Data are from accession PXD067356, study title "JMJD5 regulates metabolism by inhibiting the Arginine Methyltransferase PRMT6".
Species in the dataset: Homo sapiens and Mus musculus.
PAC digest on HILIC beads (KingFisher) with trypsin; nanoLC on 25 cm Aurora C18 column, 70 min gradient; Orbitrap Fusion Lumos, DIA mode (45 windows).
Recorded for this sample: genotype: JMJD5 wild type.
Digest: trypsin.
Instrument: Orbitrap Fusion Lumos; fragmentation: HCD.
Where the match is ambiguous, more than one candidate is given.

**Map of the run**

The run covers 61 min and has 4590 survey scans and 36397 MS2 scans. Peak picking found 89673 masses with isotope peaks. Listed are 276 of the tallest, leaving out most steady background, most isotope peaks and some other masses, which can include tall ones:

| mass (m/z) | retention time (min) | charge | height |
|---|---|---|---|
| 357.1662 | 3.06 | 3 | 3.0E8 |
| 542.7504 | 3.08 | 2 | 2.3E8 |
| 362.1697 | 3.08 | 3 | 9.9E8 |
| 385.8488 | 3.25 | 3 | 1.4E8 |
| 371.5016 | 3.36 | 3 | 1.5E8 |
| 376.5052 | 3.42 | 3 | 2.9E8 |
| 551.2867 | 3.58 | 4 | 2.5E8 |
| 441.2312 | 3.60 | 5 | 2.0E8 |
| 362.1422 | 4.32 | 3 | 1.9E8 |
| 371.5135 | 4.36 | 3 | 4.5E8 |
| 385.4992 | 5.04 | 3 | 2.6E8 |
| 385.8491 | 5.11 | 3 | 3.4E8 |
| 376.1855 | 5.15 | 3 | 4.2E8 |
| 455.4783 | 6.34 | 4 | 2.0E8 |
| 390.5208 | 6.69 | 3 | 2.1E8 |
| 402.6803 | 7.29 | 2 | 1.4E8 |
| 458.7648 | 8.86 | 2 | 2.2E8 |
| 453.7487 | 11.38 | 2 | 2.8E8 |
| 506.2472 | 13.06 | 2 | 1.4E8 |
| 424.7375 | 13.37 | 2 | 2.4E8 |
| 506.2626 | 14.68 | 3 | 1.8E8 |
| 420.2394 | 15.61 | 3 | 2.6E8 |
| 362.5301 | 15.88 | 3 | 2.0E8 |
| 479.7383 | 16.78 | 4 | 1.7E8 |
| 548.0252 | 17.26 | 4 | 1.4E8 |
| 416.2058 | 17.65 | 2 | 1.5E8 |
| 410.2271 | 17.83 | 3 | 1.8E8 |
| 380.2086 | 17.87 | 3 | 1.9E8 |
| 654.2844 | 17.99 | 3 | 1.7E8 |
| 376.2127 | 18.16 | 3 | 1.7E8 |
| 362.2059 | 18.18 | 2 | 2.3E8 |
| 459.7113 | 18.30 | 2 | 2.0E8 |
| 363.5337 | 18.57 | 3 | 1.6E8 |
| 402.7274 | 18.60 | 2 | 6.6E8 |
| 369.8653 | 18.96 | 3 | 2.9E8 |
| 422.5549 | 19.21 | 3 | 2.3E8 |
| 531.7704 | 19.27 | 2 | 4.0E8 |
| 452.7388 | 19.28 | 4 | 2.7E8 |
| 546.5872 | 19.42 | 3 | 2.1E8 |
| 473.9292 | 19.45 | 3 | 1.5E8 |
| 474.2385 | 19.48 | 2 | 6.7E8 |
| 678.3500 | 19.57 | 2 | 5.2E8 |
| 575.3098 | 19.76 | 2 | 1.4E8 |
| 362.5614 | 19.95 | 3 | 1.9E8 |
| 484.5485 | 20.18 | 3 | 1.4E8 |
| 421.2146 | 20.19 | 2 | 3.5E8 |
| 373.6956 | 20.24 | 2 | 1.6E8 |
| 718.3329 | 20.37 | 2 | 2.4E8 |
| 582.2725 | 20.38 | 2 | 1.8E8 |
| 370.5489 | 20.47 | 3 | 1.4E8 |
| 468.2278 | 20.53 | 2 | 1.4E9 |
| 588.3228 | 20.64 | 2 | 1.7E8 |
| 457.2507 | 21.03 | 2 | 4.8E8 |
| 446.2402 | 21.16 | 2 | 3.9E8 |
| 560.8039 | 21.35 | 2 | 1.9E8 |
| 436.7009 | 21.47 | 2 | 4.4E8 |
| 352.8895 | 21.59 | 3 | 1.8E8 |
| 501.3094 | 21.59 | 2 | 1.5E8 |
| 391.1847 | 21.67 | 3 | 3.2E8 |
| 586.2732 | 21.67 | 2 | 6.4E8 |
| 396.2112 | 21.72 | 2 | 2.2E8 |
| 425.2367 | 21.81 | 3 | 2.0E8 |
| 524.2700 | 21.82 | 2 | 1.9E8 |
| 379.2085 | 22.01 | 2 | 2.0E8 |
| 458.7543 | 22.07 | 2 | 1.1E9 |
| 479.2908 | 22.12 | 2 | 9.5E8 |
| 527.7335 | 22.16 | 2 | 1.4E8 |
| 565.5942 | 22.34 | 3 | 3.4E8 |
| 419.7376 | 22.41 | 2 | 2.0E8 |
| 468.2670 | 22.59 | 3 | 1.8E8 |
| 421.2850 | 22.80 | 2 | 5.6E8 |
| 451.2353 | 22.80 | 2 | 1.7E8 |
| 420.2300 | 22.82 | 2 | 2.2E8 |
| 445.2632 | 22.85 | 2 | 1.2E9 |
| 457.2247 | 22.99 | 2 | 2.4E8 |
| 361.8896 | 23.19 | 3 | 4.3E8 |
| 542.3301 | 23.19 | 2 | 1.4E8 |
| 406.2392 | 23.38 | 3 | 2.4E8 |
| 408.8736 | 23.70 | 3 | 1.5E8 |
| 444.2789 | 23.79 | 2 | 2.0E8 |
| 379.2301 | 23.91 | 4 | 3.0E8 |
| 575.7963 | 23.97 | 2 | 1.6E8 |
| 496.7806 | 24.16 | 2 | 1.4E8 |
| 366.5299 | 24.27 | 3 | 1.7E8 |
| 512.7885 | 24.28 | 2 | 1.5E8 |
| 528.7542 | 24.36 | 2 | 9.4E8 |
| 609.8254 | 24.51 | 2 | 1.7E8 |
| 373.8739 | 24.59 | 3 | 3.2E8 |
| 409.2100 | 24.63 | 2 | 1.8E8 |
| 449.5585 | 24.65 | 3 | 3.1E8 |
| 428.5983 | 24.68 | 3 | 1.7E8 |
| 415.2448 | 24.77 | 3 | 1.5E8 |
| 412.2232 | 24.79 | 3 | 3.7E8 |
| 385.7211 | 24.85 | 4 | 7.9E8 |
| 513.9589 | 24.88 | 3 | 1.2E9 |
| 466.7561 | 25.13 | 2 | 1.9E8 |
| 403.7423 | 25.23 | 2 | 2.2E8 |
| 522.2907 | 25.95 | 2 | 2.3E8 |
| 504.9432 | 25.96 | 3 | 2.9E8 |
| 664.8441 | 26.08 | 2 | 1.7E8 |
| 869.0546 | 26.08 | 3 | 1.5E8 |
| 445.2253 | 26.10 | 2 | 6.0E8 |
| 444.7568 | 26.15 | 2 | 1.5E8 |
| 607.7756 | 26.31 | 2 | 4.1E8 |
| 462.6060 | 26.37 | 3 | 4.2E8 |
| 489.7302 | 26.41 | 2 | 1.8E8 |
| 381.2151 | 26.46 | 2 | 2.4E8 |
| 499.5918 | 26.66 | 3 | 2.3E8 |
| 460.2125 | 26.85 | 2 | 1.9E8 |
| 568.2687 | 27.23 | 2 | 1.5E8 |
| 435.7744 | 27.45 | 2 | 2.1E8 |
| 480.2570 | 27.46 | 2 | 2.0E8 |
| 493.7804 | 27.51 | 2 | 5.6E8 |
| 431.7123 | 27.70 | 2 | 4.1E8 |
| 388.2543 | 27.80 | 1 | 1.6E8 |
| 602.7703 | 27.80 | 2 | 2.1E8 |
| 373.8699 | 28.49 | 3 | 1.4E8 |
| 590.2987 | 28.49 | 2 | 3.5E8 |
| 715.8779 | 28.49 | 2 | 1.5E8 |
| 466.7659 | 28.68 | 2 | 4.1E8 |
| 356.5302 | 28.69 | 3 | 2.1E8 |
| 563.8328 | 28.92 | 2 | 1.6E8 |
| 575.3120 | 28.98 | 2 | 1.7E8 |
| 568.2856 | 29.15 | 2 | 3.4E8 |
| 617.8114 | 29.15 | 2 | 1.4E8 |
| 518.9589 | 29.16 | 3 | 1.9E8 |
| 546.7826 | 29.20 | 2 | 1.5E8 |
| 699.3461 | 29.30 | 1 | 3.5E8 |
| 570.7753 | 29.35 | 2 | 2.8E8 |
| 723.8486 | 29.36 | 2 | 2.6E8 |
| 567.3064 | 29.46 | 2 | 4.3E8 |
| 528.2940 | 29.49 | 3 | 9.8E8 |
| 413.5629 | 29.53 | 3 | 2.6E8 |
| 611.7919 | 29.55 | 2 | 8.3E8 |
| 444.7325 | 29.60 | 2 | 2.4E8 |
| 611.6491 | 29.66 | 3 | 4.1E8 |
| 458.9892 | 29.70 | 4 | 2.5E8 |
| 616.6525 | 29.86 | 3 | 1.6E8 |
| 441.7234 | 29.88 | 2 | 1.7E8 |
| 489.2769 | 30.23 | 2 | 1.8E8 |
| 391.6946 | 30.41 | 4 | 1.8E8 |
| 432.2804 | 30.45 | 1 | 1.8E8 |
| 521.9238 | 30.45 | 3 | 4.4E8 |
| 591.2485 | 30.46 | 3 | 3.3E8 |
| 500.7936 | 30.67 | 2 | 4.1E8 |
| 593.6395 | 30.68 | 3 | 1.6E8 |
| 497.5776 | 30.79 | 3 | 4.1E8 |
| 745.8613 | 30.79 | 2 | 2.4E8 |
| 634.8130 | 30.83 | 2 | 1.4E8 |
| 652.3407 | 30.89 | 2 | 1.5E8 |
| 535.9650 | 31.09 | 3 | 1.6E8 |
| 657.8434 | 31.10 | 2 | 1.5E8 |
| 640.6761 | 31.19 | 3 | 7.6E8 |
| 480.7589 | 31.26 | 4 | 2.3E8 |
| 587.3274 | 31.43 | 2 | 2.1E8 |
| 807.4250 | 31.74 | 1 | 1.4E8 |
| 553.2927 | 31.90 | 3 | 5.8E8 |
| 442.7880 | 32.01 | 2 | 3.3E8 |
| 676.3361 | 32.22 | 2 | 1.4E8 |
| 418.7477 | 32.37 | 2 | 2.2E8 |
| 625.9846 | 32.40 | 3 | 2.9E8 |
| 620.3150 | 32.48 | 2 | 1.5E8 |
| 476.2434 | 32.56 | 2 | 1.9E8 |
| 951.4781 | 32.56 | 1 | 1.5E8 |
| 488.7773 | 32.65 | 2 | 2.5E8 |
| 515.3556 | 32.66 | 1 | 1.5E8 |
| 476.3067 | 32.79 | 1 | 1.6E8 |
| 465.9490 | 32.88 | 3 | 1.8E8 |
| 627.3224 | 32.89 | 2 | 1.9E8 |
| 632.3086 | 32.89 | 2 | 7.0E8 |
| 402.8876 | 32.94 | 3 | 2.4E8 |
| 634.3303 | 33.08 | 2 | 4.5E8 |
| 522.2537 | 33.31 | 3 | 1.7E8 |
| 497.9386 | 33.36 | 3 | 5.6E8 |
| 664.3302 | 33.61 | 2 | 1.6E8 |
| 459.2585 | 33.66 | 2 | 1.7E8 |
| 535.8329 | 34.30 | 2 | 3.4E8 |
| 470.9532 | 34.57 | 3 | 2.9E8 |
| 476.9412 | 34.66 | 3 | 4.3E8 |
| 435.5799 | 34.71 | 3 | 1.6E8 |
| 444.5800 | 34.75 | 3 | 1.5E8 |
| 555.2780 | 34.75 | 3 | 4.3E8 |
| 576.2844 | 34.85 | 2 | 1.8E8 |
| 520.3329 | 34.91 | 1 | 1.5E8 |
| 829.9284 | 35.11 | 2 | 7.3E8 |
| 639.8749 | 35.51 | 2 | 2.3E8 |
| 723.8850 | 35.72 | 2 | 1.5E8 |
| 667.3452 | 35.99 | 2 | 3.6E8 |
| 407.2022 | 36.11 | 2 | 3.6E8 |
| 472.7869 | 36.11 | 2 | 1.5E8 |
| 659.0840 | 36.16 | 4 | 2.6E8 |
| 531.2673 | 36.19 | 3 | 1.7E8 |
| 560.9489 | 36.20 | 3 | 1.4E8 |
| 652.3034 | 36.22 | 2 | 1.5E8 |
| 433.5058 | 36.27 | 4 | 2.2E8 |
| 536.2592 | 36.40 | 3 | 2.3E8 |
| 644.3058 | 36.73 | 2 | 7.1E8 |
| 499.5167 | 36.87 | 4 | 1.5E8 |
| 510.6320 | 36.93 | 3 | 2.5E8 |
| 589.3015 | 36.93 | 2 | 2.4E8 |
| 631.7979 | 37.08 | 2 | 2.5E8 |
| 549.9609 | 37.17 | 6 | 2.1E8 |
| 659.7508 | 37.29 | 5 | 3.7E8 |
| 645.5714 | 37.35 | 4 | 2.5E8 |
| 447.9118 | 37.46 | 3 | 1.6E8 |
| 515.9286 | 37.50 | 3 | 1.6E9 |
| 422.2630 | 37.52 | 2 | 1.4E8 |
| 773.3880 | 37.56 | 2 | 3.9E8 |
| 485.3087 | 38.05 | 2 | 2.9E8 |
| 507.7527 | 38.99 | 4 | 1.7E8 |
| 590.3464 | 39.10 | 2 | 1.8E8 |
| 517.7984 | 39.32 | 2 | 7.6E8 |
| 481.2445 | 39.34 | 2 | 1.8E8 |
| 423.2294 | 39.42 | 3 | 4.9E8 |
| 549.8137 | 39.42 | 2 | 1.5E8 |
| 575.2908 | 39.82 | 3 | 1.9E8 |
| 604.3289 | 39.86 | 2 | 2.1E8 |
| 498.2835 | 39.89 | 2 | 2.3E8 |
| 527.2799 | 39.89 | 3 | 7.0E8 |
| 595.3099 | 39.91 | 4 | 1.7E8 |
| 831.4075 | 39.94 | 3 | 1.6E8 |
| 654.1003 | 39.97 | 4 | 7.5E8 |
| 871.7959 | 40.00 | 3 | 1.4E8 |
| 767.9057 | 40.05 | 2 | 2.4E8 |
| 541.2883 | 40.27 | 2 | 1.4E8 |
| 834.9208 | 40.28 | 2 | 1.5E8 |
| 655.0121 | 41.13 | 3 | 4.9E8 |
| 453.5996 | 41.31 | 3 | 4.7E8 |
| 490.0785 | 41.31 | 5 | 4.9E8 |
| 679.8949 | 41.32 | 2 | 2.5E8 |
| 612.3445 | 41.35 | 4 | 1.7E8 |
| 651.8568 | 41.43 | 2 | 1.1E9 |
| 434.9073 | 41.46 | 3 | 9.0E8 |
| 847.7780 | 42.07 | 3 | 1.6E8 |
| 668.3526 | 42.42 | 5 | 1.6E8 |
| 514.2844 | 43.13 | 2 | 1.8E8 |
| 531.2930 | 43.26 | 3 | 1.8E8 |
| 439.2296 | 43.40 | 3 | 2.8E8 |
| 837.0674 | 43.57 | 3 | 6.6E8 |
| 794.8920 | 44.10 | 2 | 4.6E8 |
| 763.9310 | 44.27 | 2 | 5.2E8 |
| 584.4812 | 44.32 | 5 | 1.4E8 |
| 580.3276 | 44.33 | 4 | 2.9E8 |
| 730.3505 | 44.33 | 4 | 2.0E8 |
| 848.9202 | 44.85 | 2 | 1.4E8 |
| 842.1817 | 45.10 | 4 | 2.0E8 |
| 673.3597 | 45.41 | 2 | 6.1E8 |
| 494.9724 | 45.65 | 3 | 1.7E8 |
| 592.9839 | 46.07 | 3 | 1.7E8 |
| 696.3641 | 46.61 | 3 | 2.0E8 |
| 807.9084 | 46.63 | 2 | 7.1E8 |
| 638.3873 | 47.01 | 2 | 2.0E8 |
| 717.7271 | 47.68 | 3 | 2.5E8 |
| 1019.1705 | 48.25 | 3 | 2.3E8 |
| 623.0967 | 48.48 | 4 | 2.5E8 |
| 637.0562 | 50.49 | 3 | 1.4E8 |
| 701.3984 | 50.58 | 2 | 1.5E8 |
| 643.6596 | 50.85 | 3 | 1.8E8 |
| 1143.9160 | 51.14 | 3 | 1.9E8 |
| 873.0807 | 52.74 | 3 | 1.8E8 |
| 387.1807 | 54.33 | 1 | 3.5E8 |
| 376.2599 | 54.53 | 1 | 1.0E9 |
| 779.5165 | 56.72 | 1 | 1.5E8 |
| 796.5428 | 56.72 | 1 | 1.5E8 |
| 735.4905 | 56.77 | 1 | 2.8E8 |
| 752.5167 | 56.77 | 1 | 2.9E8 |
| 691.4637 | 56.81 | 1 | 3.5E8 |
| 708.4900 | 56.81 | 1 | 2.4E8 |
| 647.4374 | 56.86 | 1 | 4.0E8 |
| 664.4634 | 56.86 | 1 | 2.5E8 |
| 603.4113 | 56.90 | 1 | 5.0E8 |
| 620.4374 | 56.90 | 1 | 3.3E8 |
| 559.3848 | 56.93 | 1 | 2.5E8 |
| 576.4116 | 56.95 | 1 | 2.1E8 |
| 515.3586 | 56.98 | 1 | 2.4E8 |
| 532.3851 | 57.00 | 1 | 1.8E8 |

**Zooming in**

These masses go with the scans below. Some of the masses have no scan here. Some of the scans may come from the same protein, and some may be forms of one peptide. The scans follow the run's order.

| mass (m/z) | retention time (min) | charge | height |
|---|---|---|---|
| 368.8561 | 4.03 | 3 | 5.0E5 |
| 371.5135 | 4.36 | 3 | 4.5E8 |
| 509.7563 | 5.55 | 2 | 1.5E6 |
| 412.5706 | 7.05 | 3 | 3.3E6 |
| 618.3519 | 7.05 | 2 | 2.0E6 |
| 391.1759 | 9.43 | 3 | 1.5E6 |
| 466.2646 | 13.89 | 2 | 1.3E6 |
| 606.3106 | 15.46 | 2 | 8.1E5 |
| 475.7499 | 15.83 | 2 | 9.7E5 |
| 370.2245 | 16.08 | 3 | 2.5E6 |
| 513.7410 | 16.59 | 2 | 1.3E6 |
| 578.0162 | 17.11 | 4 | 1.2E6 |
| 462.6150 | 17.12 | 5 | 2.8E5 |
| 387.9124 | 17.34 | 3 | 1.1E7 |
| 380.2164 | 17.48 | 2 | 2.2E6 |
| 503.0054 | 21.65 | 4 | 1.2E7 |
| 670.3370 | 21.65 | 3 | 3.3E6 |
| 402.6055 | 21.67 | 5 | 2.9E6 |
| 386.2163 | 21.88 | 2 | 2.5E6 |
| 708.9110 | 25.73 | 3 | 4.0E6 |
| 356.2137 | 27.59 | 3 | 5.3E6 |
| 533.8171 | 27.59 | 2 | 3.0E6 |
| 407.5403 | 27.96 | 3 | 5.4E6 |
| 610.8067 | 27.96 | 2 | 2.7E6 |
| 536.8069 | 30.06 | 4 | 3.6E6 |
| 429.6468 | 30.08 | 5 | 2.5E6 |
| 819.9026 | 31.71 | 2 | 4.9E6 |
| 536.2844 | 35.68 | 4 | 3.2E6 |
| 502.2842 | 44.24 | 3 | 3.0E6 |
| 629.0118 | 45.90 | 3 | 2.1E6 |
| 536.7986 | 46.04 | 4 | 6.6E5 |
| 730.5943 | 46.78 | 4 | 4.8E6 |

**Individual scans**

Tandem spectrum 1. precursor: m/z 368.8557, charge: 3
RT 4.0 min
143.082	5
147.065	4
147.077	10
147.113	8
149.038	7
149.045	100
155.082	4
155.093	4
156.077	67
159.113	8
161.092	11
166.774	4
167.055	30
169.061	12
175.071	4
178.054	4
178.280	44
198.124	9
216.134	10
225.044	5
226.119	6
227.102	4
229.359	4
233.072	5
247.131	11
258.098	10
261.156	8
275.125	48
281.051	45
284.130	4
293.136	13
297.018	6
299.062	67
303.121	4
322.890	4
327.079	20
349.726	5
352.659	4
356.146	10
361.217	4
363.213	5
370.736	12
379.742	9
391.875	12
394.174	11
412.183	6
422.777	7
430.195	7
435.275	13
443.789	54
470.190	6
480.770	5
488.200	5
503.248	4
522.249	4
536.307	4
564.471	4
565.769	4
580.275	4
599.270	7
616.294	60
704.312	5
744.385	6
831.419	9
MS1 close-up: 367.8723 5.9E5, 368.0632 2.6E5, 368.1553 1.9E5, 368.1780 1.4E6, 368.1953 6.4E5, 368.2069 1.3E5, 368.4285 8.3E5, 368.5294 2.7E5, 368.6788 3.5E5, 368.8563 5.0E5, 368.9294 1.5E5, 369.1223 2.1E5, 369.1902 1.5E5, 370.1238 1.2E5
Candidate: VSSSKPEENK - strong, 90%
From: Heat shock factor protein 2 (HSF2, Q03933)
Ions assigned:
mz,ion
147.113,y1
159.113,a2
261.156,y2
503.248,y9++
599.270,y5-NH3
616.294,y5
744.385,y6
831.419,y7

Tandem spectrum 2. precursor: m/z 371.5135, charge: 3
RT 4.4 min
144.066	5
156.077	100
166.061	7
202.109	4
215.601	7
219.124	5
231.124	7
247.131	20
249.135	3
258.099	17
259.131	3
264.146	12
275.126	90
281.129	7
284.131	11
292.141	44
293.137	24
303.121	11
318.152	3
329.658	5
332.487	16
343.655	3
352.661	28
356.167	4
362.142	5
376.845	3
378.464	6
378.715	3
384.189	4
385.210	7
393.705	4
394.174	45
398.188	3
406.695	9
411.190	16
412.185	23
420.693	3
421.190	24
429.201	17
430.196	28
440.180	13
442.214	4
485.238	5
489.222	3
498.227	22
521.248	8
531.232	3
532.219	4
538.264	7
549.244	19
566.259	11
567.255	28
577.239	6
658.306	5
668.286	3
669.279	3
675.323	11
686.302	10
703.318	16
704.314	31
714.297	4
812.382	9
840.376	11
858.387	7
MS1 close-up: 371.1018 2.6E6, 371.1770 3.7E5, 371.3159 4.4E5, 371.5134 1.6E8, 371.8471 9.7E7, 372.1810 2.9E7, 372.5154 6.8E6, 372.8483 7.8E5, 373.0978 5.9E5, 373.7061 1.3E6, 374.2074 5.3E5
Candidate: ASAAHQDWAR - moderate, 65%
From: Fibronectin type III domain-containing protein 11 (FNDC11, Q9BVV2), if the peptide is right
Ions assigned:
mz,ion
275.126,b6-NH3++
406.695,y6++
442.214,y7++
521.248,y9++
549.244,b6-NH3
675.323,y5
812.382,y6

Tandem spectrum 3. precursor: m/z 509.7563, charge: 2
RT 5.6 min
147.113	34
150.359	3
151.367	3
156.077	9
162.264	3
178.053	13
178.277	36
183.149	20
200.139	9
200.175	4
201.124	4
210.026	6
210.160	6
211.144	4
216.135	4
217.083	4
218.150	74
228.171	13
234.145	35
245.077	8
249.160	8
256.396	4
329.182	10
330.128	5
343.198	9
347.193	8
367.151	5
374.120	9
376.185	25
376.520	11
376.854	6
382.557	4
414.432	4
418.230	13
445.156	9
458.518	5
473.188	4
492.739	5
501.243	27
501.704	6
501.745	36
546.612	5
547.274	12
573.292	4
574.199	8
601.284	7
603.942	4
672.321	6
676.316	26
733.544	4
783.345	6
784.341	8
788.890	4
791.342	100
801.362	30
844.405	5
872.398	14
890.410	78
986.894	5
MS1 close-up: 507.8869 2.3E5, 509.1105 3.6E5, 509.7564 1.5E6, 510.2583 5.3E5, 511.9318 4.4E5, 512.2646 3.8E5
Candidate: KVDEEAEAK - very strong, 99%
From: Pre-rRNA-processing protein TSR1 homolog (TSR1, Q2NL82)
Ions assigned:
mz,ion
147.113,y1
200.139,y2-H2O
200.175,a2
201.124,y2-NH3
210.160,b2-H2O
211.144,b2-NH3
217.083,int. DE-CO
218.150,y2
228.171,b2
245.077,int. DE
329.182,y3-H2O
330.128,int. EEA
343.198,b3
347.193,y3
374.120,int. DEE
418.230,y4
445.156,int. DEEA
473.188,int. VDEE
501.243,parent-NH3++
547.274,y5
573.292,a5
601.284,b5
672.321,b6
676.316,y6
783.345,b7-H2O
784.341,b7-NH3
791.342,y7
801.362,b7
844.405,a8
872.398,b8
890.410,y8

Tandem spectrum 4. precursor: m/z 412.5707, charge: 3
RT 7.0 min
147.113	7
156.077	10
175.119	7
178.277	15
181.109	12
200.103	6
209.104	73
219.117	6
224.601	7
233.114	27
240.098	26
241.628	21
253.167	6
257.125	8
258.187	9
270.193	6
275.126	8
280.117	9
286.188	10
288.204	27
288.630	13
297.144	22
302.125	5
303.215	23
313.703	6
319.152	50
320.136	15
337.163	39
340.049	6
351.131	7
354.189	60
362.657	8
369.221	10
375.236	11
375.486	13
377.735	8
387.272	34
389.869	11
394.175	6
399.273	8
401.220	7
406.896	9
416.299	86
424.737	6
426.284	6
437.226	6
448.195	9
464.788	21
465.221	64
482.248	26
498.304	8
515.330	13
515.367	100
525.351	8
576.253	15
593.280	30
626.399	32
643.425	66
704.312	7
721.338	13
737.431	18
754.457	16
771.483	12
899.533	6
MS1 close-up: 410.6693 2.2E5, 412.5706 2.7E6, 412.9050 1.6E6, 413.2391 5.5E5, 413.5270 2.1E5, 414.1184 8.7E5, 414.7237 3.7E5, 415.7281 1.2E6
Candidate: HAQQQQVIRK - very strong, 99%
From: Heat shock factor protein 2 (HSF2, Q03933)
Ions assigned:
mz,ion
147.113,y1
181.109,a2
200.103,int. AQ
209.104,b2
224.601,b4-NH3++
233.114,b4++
257.125,int. QQ
258.187,y4++
270.193,int. IR
286.188,y2-NH3
288.630,b5-NH3++
297.144,b5++
303.215,y2
313.703,y5-NH3++
319.152,b3-H2O
320.136,b3-NH3
337.163,b3
377.735,y6-NH3++
399.273,y3-NH3
406.896,parent-NH3+++
416.299,y3
437.226,a4
448.195,b4-NH3
465.221,b4
515.367,y4
576.253,b5-NH3
593.280,b5
626.399,y5-NH3
643.425,y5
704.312,b6-NH3
721.338,b6
754.457,y6-NH3
771.483,y6

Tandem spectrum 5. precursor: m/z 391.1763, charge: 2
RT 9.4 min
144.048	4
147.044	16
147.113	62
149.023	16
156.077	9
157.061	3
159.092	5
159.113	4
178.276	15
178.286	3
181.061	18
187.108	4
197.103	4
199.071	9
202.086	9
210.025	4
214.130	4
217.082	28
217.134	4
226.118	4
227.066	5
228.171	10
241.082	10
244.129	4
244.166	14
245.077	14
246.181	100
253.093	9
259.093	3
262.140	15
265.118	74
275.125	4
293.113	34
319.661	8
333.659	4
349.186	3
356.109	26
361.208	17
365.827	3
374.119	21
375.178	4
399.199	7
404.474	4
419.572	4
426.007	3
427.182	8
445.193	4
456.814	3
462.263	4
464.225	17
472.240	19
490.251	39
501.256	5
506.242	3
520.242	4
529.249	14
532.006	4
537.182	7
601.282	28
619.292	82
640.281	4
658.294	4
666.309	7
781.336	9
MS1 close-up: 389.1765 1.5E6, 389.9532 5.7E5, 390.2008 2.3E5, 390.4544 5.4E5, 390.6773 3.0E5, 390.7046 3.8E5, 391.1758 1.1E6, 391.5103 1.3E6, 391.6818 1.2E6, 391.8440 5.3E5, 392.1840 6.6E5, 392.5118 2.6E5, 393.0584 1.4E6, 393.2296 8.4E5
Candidate: no reliable match

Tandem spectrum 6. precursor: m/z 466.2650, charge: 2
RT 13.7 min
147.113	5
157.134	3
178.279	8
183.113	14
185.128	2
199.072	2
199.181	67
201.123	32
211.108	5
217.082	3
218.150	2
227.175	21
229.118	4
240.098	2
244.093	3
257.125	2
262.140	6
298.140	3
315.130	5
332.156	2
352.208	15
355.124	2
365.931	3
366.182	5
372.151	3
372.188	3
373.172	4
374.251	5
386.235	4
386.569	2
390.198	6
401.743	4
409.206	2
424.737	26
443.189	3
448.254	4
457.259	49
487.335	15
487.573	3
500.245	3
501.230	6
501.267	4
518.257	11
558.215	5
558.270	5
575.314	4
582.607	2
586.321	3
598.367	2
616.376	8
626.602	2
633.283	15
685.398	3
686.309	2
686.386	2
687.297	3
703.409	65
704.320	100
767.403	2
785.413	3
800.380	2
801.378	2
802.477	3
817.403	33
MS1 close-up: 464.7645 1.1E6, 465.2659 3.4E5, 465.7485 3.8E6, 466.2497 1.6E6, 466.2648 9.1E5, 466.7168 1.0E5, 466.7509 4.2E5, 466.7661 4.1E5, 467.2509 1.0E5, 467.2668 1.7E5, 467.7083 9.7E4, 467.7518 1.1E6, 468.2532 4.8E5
Candidate: EVSELRAK - very strong, 99%
From: Heat shock factor protein 2 (HSF2, Q03933)
Ions assigned:
mz,ion
147.113,y1
201.123,a2
211.108,b2-H2O
218.150,y2
229.118,b2
298.140,b3-H2O
352.208,y6++
374.251,y3
401.743,y7++
457.259,parent-H2O++
487.335,y4
598.367,y5-H2O
616.376,y5
685.398,y6-H2O
686.386,y6-NH3
703.409,y6
767.403,b7-H2O
785.413,b7
802.477,y7

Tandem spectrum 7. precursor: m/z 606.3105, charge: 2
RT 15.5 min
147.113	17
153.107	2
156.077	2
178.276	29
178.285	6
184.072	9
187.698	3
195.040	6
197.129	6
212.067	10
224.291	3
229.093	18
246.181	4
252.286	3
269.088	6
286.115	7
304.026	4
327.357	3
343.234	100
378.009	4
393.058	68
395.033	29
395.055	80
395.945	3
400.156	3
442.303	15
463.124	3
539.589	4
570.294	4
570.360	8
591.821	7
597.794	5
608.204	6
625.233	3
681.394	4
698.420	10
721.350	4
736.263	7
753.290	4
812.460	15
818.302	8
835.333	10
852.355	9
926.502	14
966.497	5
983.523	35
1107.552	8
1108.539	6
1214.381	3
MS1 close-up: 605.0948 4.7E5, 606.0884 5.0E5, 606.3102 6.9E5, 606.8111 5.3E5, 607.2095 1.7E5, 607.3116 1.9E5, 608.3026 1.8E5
Candidate: NNGNNQQVPVK - very strong, 99%
From: Transmembrane protein 131-like (TMEM131L, A2VDJ0)
Ions assigned:
mz,ion
147.113,y1
197.129,int. VP
212.067,b2-NH3
229.093,b2
246.181,y2
269.088,b3-NH3
286.115,b3
343.234,y3
400.156,b4
442.303,y4
570.360,y5
597.794,parent-NH3++
625.233,b6-NH3
681.394,y6-NH3
698.420,y6
753.290,b7-NH3
812.460,y7
852.355,b8-NH3
926.502,y8
966.497,y9-NH3
983.523,y9

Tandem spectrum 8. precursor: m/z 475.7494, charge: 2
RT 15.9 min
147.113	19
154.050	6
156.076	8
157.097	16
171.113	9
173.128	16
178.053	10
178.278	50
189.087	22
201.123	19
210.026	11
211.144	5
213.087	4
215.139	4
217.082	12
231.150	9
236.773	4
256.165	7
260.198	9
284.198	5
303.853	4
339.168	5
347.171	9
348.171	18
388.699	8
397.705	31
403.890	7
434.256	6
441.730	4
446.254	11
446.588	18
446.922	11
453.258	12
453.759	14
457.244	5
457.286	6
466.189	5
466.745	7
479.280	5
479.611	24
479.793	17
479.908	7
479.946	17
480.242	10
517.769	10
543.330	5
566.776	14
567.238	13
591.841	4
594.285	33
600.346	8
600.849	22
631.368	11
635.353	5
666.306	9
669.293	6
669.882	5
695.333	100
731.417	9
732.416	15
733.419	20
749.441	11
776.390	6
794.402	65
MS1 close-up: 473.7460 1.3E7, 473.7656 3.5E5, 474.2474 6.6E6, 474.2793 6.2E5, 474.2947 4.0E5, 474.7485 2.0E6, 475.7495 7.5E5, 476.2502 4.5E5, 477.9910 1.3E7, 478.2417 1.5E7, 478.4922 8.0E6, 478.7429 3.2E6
Candidate: GVVTC[Carbamidomethyl]MRK - very strong, 99%
From: Exosome complex component RRP42 (EXOSC7, Q15024)
Ions assigned:
mz,ion
147.113,y1
157.097,b2
256.165,b3
339.168,y5-H2O++
348.171,y5++
388.699,y6-H2O++
397.705,y6++
434.256,y3
466.745,parent-H2O++
594.285,y4
695.333,y5
776.390,y6-H2O
794.402,y6

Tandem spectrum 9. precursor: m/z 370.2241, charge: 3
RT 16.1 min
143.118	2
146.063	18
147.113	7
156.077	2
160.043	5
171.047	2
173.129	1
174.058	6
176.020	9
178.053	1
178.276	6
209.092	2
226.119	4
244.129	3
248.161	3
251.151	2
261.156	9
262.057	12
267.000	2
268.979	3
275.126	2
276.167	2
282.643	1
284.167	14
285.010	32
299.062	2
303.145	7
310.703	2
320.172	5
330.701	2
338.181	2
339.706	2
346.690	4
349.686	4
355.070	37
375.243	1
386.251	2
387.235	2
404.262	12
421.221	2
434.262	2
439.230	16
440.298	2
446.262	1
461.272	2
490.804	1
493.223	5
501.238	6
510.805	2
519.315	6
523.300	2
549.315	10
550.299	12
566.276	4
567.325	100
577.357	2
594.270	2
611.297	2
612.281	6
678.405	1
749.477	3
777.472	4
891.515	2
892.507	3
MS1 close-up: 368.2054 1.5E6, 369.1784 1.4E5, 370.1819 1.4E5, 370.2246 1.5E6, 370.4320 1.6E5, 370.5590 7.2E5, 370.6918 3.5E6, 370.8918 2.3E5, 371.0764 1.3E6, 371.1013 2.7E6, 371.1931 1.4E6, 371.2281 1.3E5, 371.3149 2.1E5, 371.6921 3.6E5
Candidate: AGLIRHTVNK - strong, 90%
From: Segment polarity protein dishevelled homolog DVL-2 (DVL2, O14641)
Ions assigned:
mz,ion
147.113,y1
244.129,y2-NH3
261.156,y2
434.262,y7++
461.272,y4
490.804,y8++
510.805,y9-NH3++
519.315,y9++

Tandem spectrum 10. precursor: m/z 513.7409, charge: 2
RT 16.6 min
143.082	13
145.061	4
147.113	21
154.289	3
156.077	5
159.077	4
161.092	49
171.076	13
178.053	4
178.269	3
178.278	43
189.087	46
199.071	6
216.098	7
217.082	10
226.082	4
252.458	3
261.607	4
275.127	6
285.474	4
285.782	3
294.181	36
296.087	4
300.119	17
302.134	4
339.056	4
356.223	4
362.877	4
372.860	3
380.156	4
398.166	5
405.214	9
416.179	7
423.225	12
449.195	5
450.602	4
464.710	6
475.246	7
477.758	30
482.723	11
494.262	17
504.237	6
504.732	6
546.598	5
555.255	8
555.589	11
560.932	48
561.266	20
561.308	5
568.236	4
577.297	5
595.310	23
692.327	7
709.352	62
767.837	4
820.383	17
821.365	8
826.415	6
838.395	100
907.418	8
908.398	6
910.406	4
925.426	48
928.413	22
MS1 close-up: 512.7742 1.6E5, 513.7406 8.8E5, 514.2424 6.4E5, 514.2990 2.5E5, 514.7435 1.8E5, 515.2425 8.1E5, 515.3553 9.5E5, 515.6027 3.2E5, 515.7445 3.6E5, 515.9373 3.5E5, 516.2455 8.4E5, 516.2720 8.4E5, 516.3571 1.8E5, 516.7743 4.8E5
Candidate: TSENTAEFK - very strong, 99%
From: Transmembrane protein 131-like (TMEM131L, A2VDJ0)
Ions assigned:
mz,ion
147.113,y1
161.092,a2
171.076,b2-H2O
189.087,b2
199.071,int. SE-H2O
216.098,int. NT
217.082,int. SE
294.181,y2
300.119,b3-H2O
302.134,int. TAE
405.214,y3-H2O
416.179,int. ENTA
423.225,y3
494.262,y4
504.732,parent-H2O++
577.297,y5-H2O
595.310,y5
692.327,y6-NH3
709.352,y6
820.383,y7-H2O
821.365,y7-NH3
838.395,y7
907.418,y8-H2O
908.398,y8-NH3
925.426,y8

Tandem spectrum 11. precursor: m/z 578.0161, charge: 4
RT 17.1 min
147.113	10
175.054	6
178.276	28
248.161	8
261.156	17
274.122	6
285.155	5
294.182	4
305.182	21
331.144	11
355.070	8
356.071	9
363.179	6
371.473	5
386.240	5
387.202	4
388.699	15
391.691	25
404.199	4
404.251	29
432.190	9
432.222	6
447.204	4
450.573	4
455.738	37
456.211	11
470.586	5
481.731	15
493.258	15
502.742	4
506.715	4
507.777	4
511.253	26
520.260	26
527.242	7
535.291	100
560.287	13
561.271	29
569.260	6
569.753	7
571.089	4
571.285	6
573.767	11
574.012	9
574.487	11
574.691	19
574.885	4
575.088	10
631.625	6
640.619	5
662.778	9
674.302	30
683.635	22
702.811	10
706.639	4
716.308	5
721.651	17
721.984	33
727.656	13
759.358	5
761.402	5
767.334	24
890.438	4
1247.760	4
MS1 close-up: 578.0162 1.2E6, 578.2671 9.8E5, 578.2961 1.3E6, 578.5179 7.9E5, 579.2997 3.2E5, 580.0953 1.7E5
Candidate: TREVLRDDC[Carbamidomethyl]SDGETREENK - strong, 90%
From: Isoform 3 of Zinc finger protein 655 (ZNF655, Q8N720-3)
Ions assigned:
mz,ion
147.113,y1
261.156,y2
387.202,b3
388.699,y6++
481.731,y8++
493.258,b8++
640.619,b16+++
662.778,y11++
674.302,b11++
683.635,b17+++
702.811,b12++
721.651,b18+++
721.984,b18+++ M+1
759.358,y6-NH3
767.334,b13++

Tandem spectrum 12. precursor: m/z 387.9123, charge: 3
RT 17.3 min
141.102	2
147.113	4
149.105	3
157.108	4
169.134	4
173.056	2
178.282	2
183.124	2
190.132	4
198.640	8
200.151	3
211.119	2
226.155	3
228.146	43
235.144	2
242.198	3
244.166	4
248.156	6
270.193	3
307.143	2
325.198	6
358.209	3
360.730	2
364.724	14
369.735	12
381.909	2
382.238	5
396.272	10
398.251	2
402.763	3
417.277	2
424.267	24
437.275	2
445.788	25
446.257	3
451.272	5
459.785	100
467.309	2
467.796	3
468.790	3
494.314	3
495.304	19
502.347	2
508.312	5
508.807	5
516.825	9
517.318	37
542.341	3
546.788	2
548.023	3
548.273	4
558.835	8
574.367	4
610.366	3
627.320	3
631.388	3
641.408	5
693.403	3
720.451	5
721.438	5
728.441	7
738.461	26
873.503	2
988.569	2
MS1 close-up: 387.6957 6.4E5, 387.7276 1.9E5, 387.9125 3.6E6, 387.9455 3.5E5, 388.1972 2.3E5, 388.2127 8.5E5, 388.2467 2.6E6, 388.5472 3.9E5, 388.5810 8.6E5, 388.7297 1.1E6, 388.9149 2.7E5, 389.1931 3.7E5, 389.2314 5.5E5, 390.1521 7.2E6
Candidate: none found

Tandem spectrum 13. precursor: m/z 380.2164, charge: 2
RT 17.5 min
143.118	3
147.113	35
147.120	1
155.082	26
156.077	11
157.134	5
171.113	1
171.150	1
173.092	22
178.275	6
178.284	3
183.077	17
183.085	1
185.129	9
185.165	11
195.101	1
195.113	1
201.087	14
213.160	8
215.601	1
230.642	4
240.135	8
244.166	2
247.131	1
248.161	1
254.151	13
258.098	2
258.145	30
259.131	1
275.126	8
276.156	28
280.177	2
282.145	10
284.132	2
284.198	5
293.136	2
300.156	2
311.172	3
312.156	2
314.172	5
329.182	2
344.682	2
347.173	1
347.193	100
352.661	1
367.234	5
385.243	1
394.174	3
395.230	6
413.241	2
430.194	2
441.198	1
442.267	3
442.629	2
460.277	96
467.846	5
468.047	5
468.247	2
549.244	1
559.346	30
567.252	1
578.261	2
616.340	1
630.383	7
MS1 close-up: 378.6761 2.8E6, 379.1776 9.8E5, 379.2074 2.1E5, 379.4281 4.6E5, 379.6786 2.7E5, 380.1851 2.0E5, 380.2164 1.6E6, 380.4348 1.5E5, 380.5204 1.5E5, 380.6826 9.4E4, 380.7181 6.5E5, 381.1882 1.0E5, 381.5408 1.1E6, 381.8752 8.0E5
Candidate: EAVLAEK - very strong, 99%
From: Pre-rRNA-processing protein TSR1 homolog (TSR1, Q2NL82)
Ions assigned:
mz,ion
143.118,int. AV-CO
147.113,y1
157.134,int. LA-CO
171.113,int. AV
173.092,a2
183.077,b2-H2O
185.129,int. LA
185.165,int. VL-CO
201.087,b2
213.160,int. VL
230.642,y4++
258.145,y2-H2O
259.131,y2-NH3
276.156,y2
280.177,y5++
282.145,b3-H2O
284.198,int. AVL
300.156,b3
314.172,int. LAE
329.182,y3-H2O
347.193,y3
385.243,a4
395.230,b4-H2O
413.241,b4
442.267,y4-H2O
460.277,y4
559.346,y5
630.383,y6

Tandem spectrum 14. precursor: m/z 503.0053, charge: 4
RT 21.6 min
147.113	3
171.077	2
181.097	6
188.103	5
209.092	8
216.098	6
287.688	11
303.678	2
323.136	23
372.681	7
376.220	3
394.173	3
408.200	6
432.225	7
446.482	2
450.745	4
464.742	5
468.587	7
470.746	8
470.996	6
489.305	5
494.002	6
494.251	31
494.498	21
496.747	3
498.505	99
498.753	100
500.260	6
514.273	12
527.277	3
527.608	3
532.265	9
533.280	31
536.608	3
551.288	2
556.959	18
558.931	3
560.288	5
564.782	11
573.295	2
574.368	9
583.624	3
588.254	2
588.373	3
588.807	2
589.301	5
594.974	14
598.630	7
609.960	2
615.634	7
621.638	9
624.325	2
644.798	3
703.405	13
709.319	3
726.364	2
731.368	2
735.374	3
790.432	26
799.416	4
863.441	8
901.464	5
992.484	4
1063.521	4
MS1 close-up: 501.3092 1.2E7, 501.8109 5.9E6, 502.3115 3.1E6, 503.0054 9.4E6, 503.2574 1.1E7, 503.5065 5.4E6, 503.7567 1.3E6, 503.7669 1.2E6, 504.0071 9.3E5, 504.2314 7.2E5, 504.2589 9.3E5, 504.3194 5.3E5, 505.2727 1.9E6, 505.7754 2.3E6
Candidate: EPNAGHRAIAEC[Carbamidomethyl]ETRLGK - very strong, 99%
From: NAD-dependent protein deacylase sirtuin-5, mitochondrial (SIRT5, Q9NXA8)
Ions assigned:
mz,ion
147.113,y1
209.092,b2-H2O
287.688,y5++
323.136,b3-H2O
372.681,b7-H2O++
394.173,b4-H2O
408.200,b8-H2O++
432.225,y7++
446.482,y16++++
464.742,b9-H2O++
468.587,y12+++
470.746,y17++++
470.996,y17++++ M+1
496.747,y8++
498.505,parent-H2O++++
498.753,parent-NH3++++
500.260,b10-H2O++
514.273,y13+++
532.265,y9++
533.280,y14+++
556.959,y15+++
564.782,b11-H2O++
574.368,y5
588.254,b6-H2O
588.807,y10++
594.974,y16+++
621.638,b17+++
624.325,y11++
644.798,b12-H2O++
703.405,y6
709.319,b13-H2O++
799.416,y14++
863.441,y7
992.484,y8
1063.521,y9

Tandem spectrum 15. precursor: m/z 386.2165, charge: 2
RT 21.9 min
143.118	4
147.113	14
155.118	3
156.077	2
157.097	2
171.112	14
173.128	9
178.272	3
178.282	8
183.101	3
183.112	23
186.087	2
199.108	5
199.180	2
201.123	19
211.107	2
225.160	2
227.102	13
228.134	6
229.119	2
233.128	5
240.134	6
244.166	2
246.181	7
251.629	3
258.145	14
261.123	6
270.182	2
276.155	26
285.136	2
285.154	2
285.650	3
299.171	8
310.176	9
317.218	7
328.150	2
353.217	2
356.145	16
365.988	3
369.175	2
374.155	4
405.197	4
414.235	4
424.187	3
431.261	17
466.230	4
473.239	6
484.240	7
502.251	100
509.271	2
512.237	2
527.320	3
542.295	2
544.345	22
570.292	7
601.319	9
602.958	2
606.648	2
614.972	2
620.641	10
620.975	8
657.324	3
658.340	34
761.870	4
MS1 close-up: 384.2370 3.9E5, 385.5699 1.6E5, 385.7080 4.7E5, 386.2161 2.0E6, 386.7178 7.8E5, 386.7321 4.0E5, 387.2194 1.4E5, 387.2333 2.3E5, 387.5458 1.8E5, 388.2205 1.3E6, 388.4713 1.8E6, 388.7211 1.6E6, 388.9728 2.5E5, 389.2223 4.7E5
Candidate: LGVPEEK - very strong, 99%
From: Isoform 2 of Leucine-rich repeat and calponin homology domain-containing protein 1 (LRCH1, Q9Y2L9-2) (or a close relative)
Ions assigned:
mz,ion
143.118,a2
147.113,y1
157.097,int. GV
171.112,b2
199.108,int. PE-CO
227.102,int. PE
251.629,y4++
258.145,y2-H2O
270.182,b3
276.155,y2
356.145,int. PEE
405.197,y3
484.240,y4-H2O
502.251,y4
601.319,y5
658.340,y6

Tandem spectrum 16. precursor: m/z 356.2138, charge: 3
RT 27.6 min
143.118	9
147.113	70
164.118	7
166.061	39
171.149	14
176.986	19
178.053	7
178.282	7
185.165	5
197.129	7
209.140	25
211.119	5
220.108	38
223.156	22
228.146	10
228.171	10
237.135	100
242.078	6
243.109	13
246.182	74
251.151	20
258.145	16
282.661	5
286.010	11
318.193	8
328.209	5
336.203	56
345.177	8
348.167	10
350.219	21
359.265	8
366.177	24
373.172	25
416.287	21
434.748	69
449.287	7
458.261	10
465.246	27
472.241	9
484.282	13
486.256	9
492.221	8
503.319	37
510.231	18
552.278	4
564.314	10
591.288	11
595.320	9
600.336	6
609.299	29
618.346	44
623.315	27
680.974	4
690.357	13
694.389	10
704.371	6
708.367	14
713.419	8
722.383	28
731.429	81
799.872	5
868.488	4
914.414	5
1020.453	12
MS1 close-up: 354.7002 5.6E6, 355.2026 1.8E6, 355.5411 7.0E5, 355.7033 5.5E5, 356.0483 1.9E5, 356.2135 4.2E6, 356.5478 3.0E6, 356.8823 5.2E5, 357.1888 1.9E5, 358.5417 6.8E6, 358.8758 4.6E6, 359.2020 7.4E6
Candidate: VVHIDSGIVK - very strong, 99%
From: Heat shock factor protein 2 (HSF2, Q03933)
Ions assigned:
mz,ion
147.113,y1
171.149,a2
209.140,int. VH-CO
223.156,int. HI-CO
228.171,y2-H2O
237.135,int. VH
246.182,y2
251.151,int. HI
258.145,int. SGI
282.661,b5++
318.193,b3-H2O
336.203,b3
350.219,int. VHI
359.265,y3
366.177,int. HID
373.172,int. IDSG
416.287,y4
434.748,y8++
449.287,b4
465.246,int. VHID
484.282,y9++
503.319,y5
564.314,b5
600.336,y6-H2O
618.346,y6
690.357,b7-H2O
708.367,b7
713.419,y7-H2O
731.429,y7
868.488,y8

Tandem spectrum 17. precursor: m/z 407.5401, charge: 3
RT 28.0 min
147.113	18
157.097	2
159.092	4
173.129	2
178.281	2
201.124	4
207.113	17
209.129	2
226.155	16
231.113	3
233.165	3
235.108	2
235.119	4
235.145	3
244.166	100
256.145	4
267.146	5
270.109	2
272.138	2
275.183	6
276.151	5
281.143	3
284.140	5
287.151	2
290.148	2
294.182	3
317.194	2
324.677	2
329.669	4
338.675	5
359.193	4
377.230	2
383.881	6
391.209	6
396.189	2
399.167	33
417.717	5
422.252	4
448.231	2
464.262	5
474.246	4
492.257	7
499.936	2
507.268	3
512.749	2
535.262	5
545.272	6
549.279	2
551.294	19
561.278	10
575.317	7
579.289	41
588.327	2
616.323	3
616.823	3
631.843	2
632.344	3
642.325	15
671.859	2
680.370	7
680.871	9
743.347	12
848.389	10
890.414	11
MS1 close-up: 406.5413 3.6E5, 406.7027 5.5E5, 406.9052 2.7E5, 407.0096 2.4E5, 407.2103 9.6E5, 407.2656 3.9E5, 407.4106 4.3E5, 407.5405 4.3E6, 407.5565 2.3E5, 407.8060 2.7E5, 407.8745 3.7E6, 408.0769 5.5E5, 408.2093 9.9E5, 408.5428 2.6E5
Candidate: SFRTSPWDPK - very strong, 99%
From: Pre-rRNA-processing protein TSR1 homolog (TSR1, Q2NL82)
Ions assigned:
mz,ion
147.113,y1
159.092,imm(W)
207.113,a2
226.155,y2-H2O
235.108,b2
244.166,y2
256.145,int. PW-CO
281.143,b5-H2O++
284.140,int. PW
290.148,b5++
329.669,b6-H2O++
338.675,b6++
359.193,y3
391.209,b3
399.167,int. PWD
464.262,a4
474.246,b4-H2O
492.257,b4
545.272,y4
551.294,a5
561.278,b5-H2O
579.289,b5
642.325,y5

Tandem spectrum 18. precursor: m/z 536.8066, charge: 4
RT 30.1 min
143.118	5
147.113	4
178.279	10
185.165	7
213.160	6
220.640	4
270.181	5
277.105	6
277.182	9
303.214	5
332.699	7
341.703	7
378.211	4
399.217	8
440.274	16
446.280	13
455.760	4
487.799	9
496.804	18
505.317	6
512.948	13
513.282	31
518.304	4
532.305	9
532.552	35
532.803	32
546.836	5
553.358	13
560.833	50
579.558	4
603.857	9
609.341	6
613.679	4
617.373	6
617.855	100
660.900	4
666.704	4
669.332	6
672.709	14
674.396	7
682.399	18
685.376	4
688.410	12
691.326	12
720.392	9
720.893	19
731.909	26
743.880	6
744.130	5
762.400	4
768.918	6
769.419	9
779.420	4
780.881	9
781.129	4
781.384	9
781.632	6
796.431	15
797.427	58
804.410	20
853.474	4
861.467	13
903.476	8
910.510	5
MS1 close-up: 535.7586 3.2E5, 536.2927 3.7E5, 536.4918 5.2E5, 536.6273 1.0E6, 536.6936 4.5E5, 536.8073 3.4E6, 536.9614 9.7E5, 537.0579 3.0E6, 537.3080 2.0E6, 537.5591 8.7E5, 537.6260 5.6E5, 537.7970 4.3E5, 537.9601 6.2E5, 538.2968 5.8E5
Candidate: [Gln->pyro-Glu]-QGRRVVVITQNIDELHRK - very strong, 99%
From: NAD-dependent protein deacylase sirtuin-5, mitochondrial (SIRT5, Q9NXA8)
Ions assigned:
mz,ion
147.113,y1
185.165,int. VI-CO
213.160,int. VI
220.640,y3++
277.182,y4++
303.214,y2
332.699,y5-H2O++
341.703,y5++
399.217,y6++
440.274,y3
446.280,b8++
455.760,y7++
487.799,b9-H2O++
496.804,b9++
532.305,parent-H2O++++
532.552,parent-NH3++++
532.803,parent-NH3++++ M+1
553.358,y4
560.833,b10++
609.341,b11-NH3++
617.855,b11++
666.704,b17+++
674.396,b12++
682.399,y5
731.909,b13++
779.420,y6-H2O
796.431,b14++
797.427,y6
910.510,y7

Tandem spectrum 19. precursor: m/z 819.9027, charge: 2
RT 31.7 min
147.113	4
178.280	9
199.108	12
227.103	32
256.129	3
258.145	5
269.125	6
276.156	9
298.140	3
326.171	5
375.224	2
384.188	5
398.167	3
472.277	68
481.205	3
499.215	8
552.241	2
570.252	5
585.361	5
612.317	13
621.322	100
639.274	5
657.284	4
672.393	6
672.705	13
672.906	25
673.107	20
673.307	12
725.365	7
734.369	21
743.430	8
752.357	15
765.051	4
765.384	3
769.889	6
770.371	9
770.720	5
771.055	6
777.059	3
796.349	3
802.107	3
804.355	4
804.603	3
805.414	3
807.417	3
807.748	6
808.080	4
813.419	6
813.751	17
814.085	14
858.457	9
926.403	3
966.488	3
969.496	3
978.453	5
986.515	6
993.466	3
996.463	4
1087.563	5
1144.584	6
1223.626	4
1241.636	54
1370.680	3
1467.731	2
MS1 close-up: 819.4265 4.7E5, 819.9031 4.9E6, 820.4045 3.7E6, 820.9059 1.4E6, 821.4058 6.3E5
Candidate: [Carbamyl]-GAPEPGTQDASIPVEK - strong, 85%
From: NAD-dependent protein deacylase sirtuin-5, mitochondrial (SIRT5, Q9NXA8)
Ions assigned:
mz,ion
147.113,y1
199.108,int. PE-CO
227.103,int. PE
256.129,int. PGT
258.145,y2-H2O
269.125,b3
276.156,y2
298.140,int. APE
326.171,int. PVE
375.224,y3
384.188,int. PGTQ
398.167,b4
472.277,y4
499.215,int. PGTQD
552.241,b6
570.252,int. PGTQDA
585.361,y5
612.317,y12-H2O++
621.322,y12++
672.393,y6
725.365,y14-H2O++
734.369,y14++
743.430,y7
769.889,y15++
858.457,y8
969.496,y9-NH3
986.515,y9
1087.563,y10
1144.584,y11
1223.626,y12-H2O
1241.636,y12
1370.680,y13
1467.731,y14

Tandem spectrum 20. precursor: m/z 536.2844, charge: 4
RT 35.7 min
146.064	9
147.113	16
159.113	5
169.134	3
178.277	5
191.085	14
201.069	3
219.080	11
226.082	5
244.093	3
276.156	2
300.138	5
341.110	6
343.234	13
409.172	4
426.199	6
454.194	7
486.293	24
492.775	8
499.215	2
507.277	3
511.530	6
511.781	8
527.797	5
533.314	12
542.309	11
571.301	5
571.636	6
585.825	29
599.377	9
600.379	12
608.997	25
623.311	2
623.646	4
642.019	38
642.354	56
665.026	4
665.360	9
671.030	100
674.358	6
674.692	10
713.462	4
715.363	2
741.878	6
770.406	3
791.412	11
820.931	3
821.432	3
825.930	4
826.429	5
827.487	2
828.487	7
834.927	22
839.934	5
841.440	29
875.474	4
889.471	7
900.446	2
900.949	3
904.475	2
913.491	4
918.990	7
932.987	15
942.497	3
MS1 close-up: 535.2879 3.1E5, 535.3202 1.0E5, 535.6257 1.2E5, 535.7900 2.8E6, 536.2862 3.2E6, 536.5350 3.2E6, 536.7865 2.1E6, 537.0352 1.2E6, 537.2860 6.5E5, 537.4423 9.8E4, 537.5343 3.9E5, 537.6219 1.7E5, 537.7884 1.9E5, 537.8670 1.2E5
Candidate: MSVLNMVVRRDPGNTEPVK - strong, 85%
From: Pre-rRNA-processing protein TSR1 homolog (TSR1, Q2NL82)
Ions assigned:
mz,ion
147.113,y1
191.085,a2
201.069,b2-H2O
219.080,b2
300.138,b3-H2O
343.234,y3
499.215,int. PGNTE
571.301,y15+++
571.636,y15+++ M+1
608.997,y16+++
642.019,y17+++
642.354,y17+++ M+1
671.030,y18+++
841.440,y8
900.446,b16++
900.949,b16++ M+1
904.475,y16-NH3++

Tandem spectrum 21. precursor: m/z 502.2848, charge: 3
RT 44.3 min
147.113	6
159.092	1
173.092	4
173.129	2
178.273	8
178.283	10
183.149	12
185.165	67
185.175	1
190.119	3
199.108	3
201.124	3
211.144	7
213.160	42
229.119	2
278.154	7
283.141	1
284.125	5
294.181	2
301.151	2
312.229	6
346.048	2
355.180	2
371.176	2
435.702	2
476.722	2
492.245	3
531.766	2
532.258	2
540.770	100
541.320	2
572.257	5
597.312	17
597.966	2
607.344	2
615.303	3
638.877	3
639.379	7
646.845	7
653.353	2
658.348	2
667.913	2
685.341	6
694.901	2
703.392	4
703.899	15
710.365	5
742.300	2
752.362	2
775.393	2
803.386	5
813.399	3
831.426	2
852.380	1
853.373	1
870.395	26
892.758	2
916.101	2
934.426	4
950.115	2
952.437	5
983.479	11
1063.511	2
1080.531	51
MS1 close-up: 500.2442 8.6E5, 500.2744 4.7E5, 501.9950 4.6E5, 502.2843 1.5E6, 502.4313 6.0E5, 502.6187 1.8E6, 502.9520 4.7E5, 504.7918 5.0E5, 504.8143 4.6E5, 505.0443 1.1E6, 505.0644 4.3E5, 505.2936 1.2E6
Candidate: VLVIPIC[Carbamidomethyl]FREMK - very strong, 99%
From: Isoform 2 of Leucine-rich repeat and calponin homology domain-containing protein 1 (LRCH1, Q9Y2L9-2) (or a close relative)
Ions assigned:
mz,ion
147.113,y1
183.149,int. IP-CO
185.165,a2
211.144,int. IP
213.160,b2
278.154,y2
312.229,b3
371.176,int. PIC[Carbamidomethyl]
435.702,y6++
492.245,y7++
531.766,y8-H2O++
532.258,y8-NH3++
540.770,y8++
541.320,b9-NH3++
597.312,y9++
646.845,y10++
703.392,y11++
710.365,y5
803.386,int. PIC[Carbamidomethyl]FRE
852.380,y6-H2O
853.373,y6-NH3
870.395,y6
983.479,y7
1063.511,y8-NH3
1080.531,y8

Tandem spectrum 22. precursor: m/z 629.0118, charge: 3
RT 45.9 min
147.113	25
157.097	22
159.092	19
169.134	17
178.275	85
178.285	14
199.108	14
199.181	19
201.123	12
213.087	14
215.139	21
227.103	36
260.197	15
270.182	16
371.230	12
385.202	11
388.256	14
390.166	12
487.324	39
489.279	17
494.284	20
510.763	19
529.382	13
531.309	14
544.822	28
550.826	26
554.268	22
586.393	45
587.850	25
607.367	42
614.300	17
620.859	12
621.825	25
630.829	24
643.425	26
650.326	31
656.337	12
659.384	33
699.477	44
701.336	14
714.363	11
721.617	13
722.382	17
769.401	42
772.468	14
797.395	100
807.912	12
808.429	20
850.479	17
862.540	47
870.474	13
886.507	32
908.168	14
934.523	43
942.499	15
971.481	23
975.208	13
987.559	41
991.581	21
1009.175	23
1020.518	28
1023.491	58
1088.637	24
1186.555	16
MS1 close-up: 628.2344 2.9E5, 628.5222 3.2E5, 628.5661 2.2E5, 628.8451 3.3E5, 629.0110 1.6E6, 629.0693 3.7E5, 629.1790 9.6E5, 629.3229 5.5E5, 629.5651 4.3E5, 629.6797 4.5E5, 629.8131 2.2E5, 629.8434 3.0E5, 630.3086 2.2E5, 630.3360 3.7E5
Candidate: TSRFASFPEYLVVQIK - very strong, 99%
From: Ubiquitin carboxyl-terminal hydrolase 13 (USP13, Q92995)
Ions assigned:
mz,ion
147.113,y1
260.197,y2
371.230,y3-NH3
388.256,y3
390.166,int. PEY
487.324,y4
544.822,y9++
586.393,y5
650.326,b6
699.477,y6
769.401,a7
797.395,b7
862.540,y7
991.581,y8
1023.491,b9
1088.637,y9
1186.555,b10

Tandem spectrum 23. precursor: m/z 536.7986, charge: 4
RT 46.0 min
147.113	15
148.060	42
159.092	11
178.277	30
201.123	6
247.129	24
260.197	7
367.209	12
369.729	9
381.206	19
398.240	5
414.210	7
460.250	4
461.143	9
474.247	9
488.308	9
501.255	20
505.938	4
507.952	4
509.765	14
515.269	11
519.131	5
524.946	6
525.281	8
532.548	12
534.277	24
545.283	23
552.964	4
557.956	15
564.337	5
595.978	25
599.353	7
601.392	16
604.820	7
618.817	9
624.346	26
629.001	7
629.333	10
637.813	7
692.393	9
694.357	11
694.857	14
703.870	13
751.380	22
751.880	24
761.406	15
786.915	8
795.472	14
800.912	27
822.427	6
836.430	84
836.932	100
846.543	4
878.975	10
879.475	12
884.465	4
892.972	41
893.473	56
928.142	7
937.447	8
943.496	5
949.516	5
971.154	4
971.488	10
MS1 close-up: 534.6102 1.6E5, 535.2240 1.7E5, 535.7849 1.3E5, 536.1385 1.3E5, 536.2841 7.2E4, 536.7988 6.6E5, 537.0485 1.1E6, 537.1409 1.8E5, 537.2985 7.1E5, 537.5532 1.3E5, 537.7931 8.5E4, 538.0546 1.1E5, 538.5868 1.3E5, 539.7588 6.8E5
Candidate: ERQPLHWAAFLGHLEVLK - very strong, 99%
From: Serine/threonine-protein phosphatase 6 regulatory ankyrin repeat subunit C (ANKRD52, Q8NB46)
Ions assigned:
mz,ion
147.113,y1
159.092,imm(W)
247.129,b4-H2O++
260.197,y2
369.729,y6++
381.206,b6++
398.240,y7++
414.210,b3
474.247,b7++
488.308,y4
501.255,b8-NH3++
509.765,b8++
515.269,b13+++
532.548,parent-NH3++++
545.283,b9++
552.964,b14+++
595.978,b15+++
599.353,y11++
601.392,y5
618.817,b10++
624.346,b5
629.001,b16+++
629.333,b16+++ M+1
692.393,y12++
703.870,b12++
761.406,b6
795.472,y7
884.465,b15-H2O++

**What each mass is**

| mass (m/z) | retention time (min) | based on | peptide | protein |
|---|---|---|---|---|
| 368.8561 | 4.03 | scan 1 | VSSSKPEENK | HSF2 |
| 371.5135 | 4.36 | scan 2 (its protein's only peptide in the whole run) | ASAAHQDWAR (uncertain) | FNDC11, if the peptide is right (rests on one peptide) |
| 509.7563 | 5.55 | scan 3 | KVDEEAEAK | TSR1 |
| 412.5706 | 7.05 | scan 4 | HAQQQQVIRK | HSF2 |
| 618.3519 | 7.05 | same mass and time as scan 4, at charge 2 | HAQQQQVIRK | HSF2 |
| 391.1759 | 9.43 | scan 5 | unknown | - |
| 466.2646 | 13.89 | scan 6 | EVSELRAK | HSF2 |
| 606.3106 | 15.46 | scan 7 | NNGNNQQVPVK | TMEM131L |
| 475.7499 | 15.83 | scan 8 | GVVTC[Carbamidomethyl]MRK | EXOSC7 |
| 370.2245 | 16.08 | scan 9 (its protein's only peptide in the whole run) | AGLIRHTVNK | DVL2 (rests on one peptide) |
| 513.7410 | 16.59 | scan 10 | TSENTAEFK | TMEM131L |
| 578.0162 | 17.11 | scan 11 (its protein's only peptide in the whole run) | TREVLRDDC[Carbamidomethyl]SDGETREENK | ZNF655 (rests on one peptide) |
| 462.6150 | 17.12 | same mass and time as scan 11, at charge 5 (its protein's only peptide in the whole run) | TREVLRDDC[Carbamidomethyl]SDGETREENK | ZNF655 (rests on one peptide) |
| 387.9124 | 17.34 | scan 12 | unknown | - |
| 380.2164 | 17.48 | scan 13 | EAVLAEK | TSR1 |
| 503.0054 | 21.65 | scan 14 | EPNAGHRAIAEC[Carbamidomethyl]ETRLGK | SIRT5 |
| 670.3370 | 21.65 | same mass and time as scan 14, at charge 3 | EPNAGHRAIAEC[Carbamidomethyl]ETRLGK | SIRT5 |
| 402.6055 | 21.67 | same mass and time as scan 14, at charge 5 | EPNAGHRAIAEC[Carbamidomethyl]ETRLGK | SIRT5 |
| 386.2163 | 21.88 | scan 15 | LGVPEEK | LRCH1 (or a close relative) |
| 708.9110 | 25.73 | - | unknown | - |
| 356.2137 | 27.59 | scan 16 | VVHIDSGIVK | HSF2 |
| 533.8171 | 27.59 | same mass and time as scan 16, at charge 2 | VVHIDSGIVK | HSF2 |
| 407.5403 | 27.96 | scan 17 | SFRTSPWDPK | TSR1 |
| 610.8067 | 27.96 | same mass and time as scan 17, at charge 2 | SFRTSPWDPK | TSR1 |
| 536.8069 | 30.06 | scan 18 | [Gln->pyro-Glu]-QGRRVVVITQNIDELHRK | SIRT5 |
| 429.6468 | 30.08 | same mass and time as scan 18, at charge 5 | [Gln->pyro-Glu]-QGRRVVVITQNIDELHRK | SIRT5 |
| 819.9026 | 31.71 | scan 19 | [Carbamyl]-GAPEPGTQDASIPVEK | SIRT5 |
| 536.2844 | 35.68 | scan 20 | MSVLNMVVRRDPGNTEPVK | TSR1 |
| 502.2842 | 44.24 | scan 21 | VLVIPIC[Carbamidomethyl]FREMK | LRCH1 (or a close relative) |
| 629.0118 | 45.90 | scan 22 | TSRFASFPEYLVVQIK | USP13 |
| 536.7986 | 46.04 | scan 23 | ERQPLHWAAFLGHLEVLK | ANKRD52 |
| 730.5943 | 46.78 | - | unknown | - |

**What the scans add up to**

- Scans 1, 4, 6 and 16: 4 peptides of Heat shock factor protein 2 (HSF2, Q03933). These scans cover residues 73-82, 111-120 and 160-177 of its 536 residues.
- Scans 3, 13, 17 and 20: 4 peptides of Pre-rRNA-processing protein TSR1 homolog (TSR1, Q2NL82). These scans cover residues 66-72, 462-470, 508-517 and 591-609 of its 804 residues.
- Scans 7 and 10: 2 peptides of Transmembrane protein 131-like (TMEM131L, A2VDJ0). These scans cover residues 1092-1100 and 1137-1147 of its 1609 residues.
- Scans 14, 18 and 19: 3 peptides of NAD-dependent protein deacylase sirtuin-5, mitochondrial (SIRT5, Q9NXA8). These scans cover residues 113-148 and 188-203 of its 310 residues.
- Scans 15 and 21: 2 peptides of Isoform 2 of Leucine-rich repeat and calponin homology domain-containing protein 1 (LRCH1, Q9Y2L9-2). These scans cover residues 245-256 and 656-662 of its 696 residues. Each could also come from a close relative.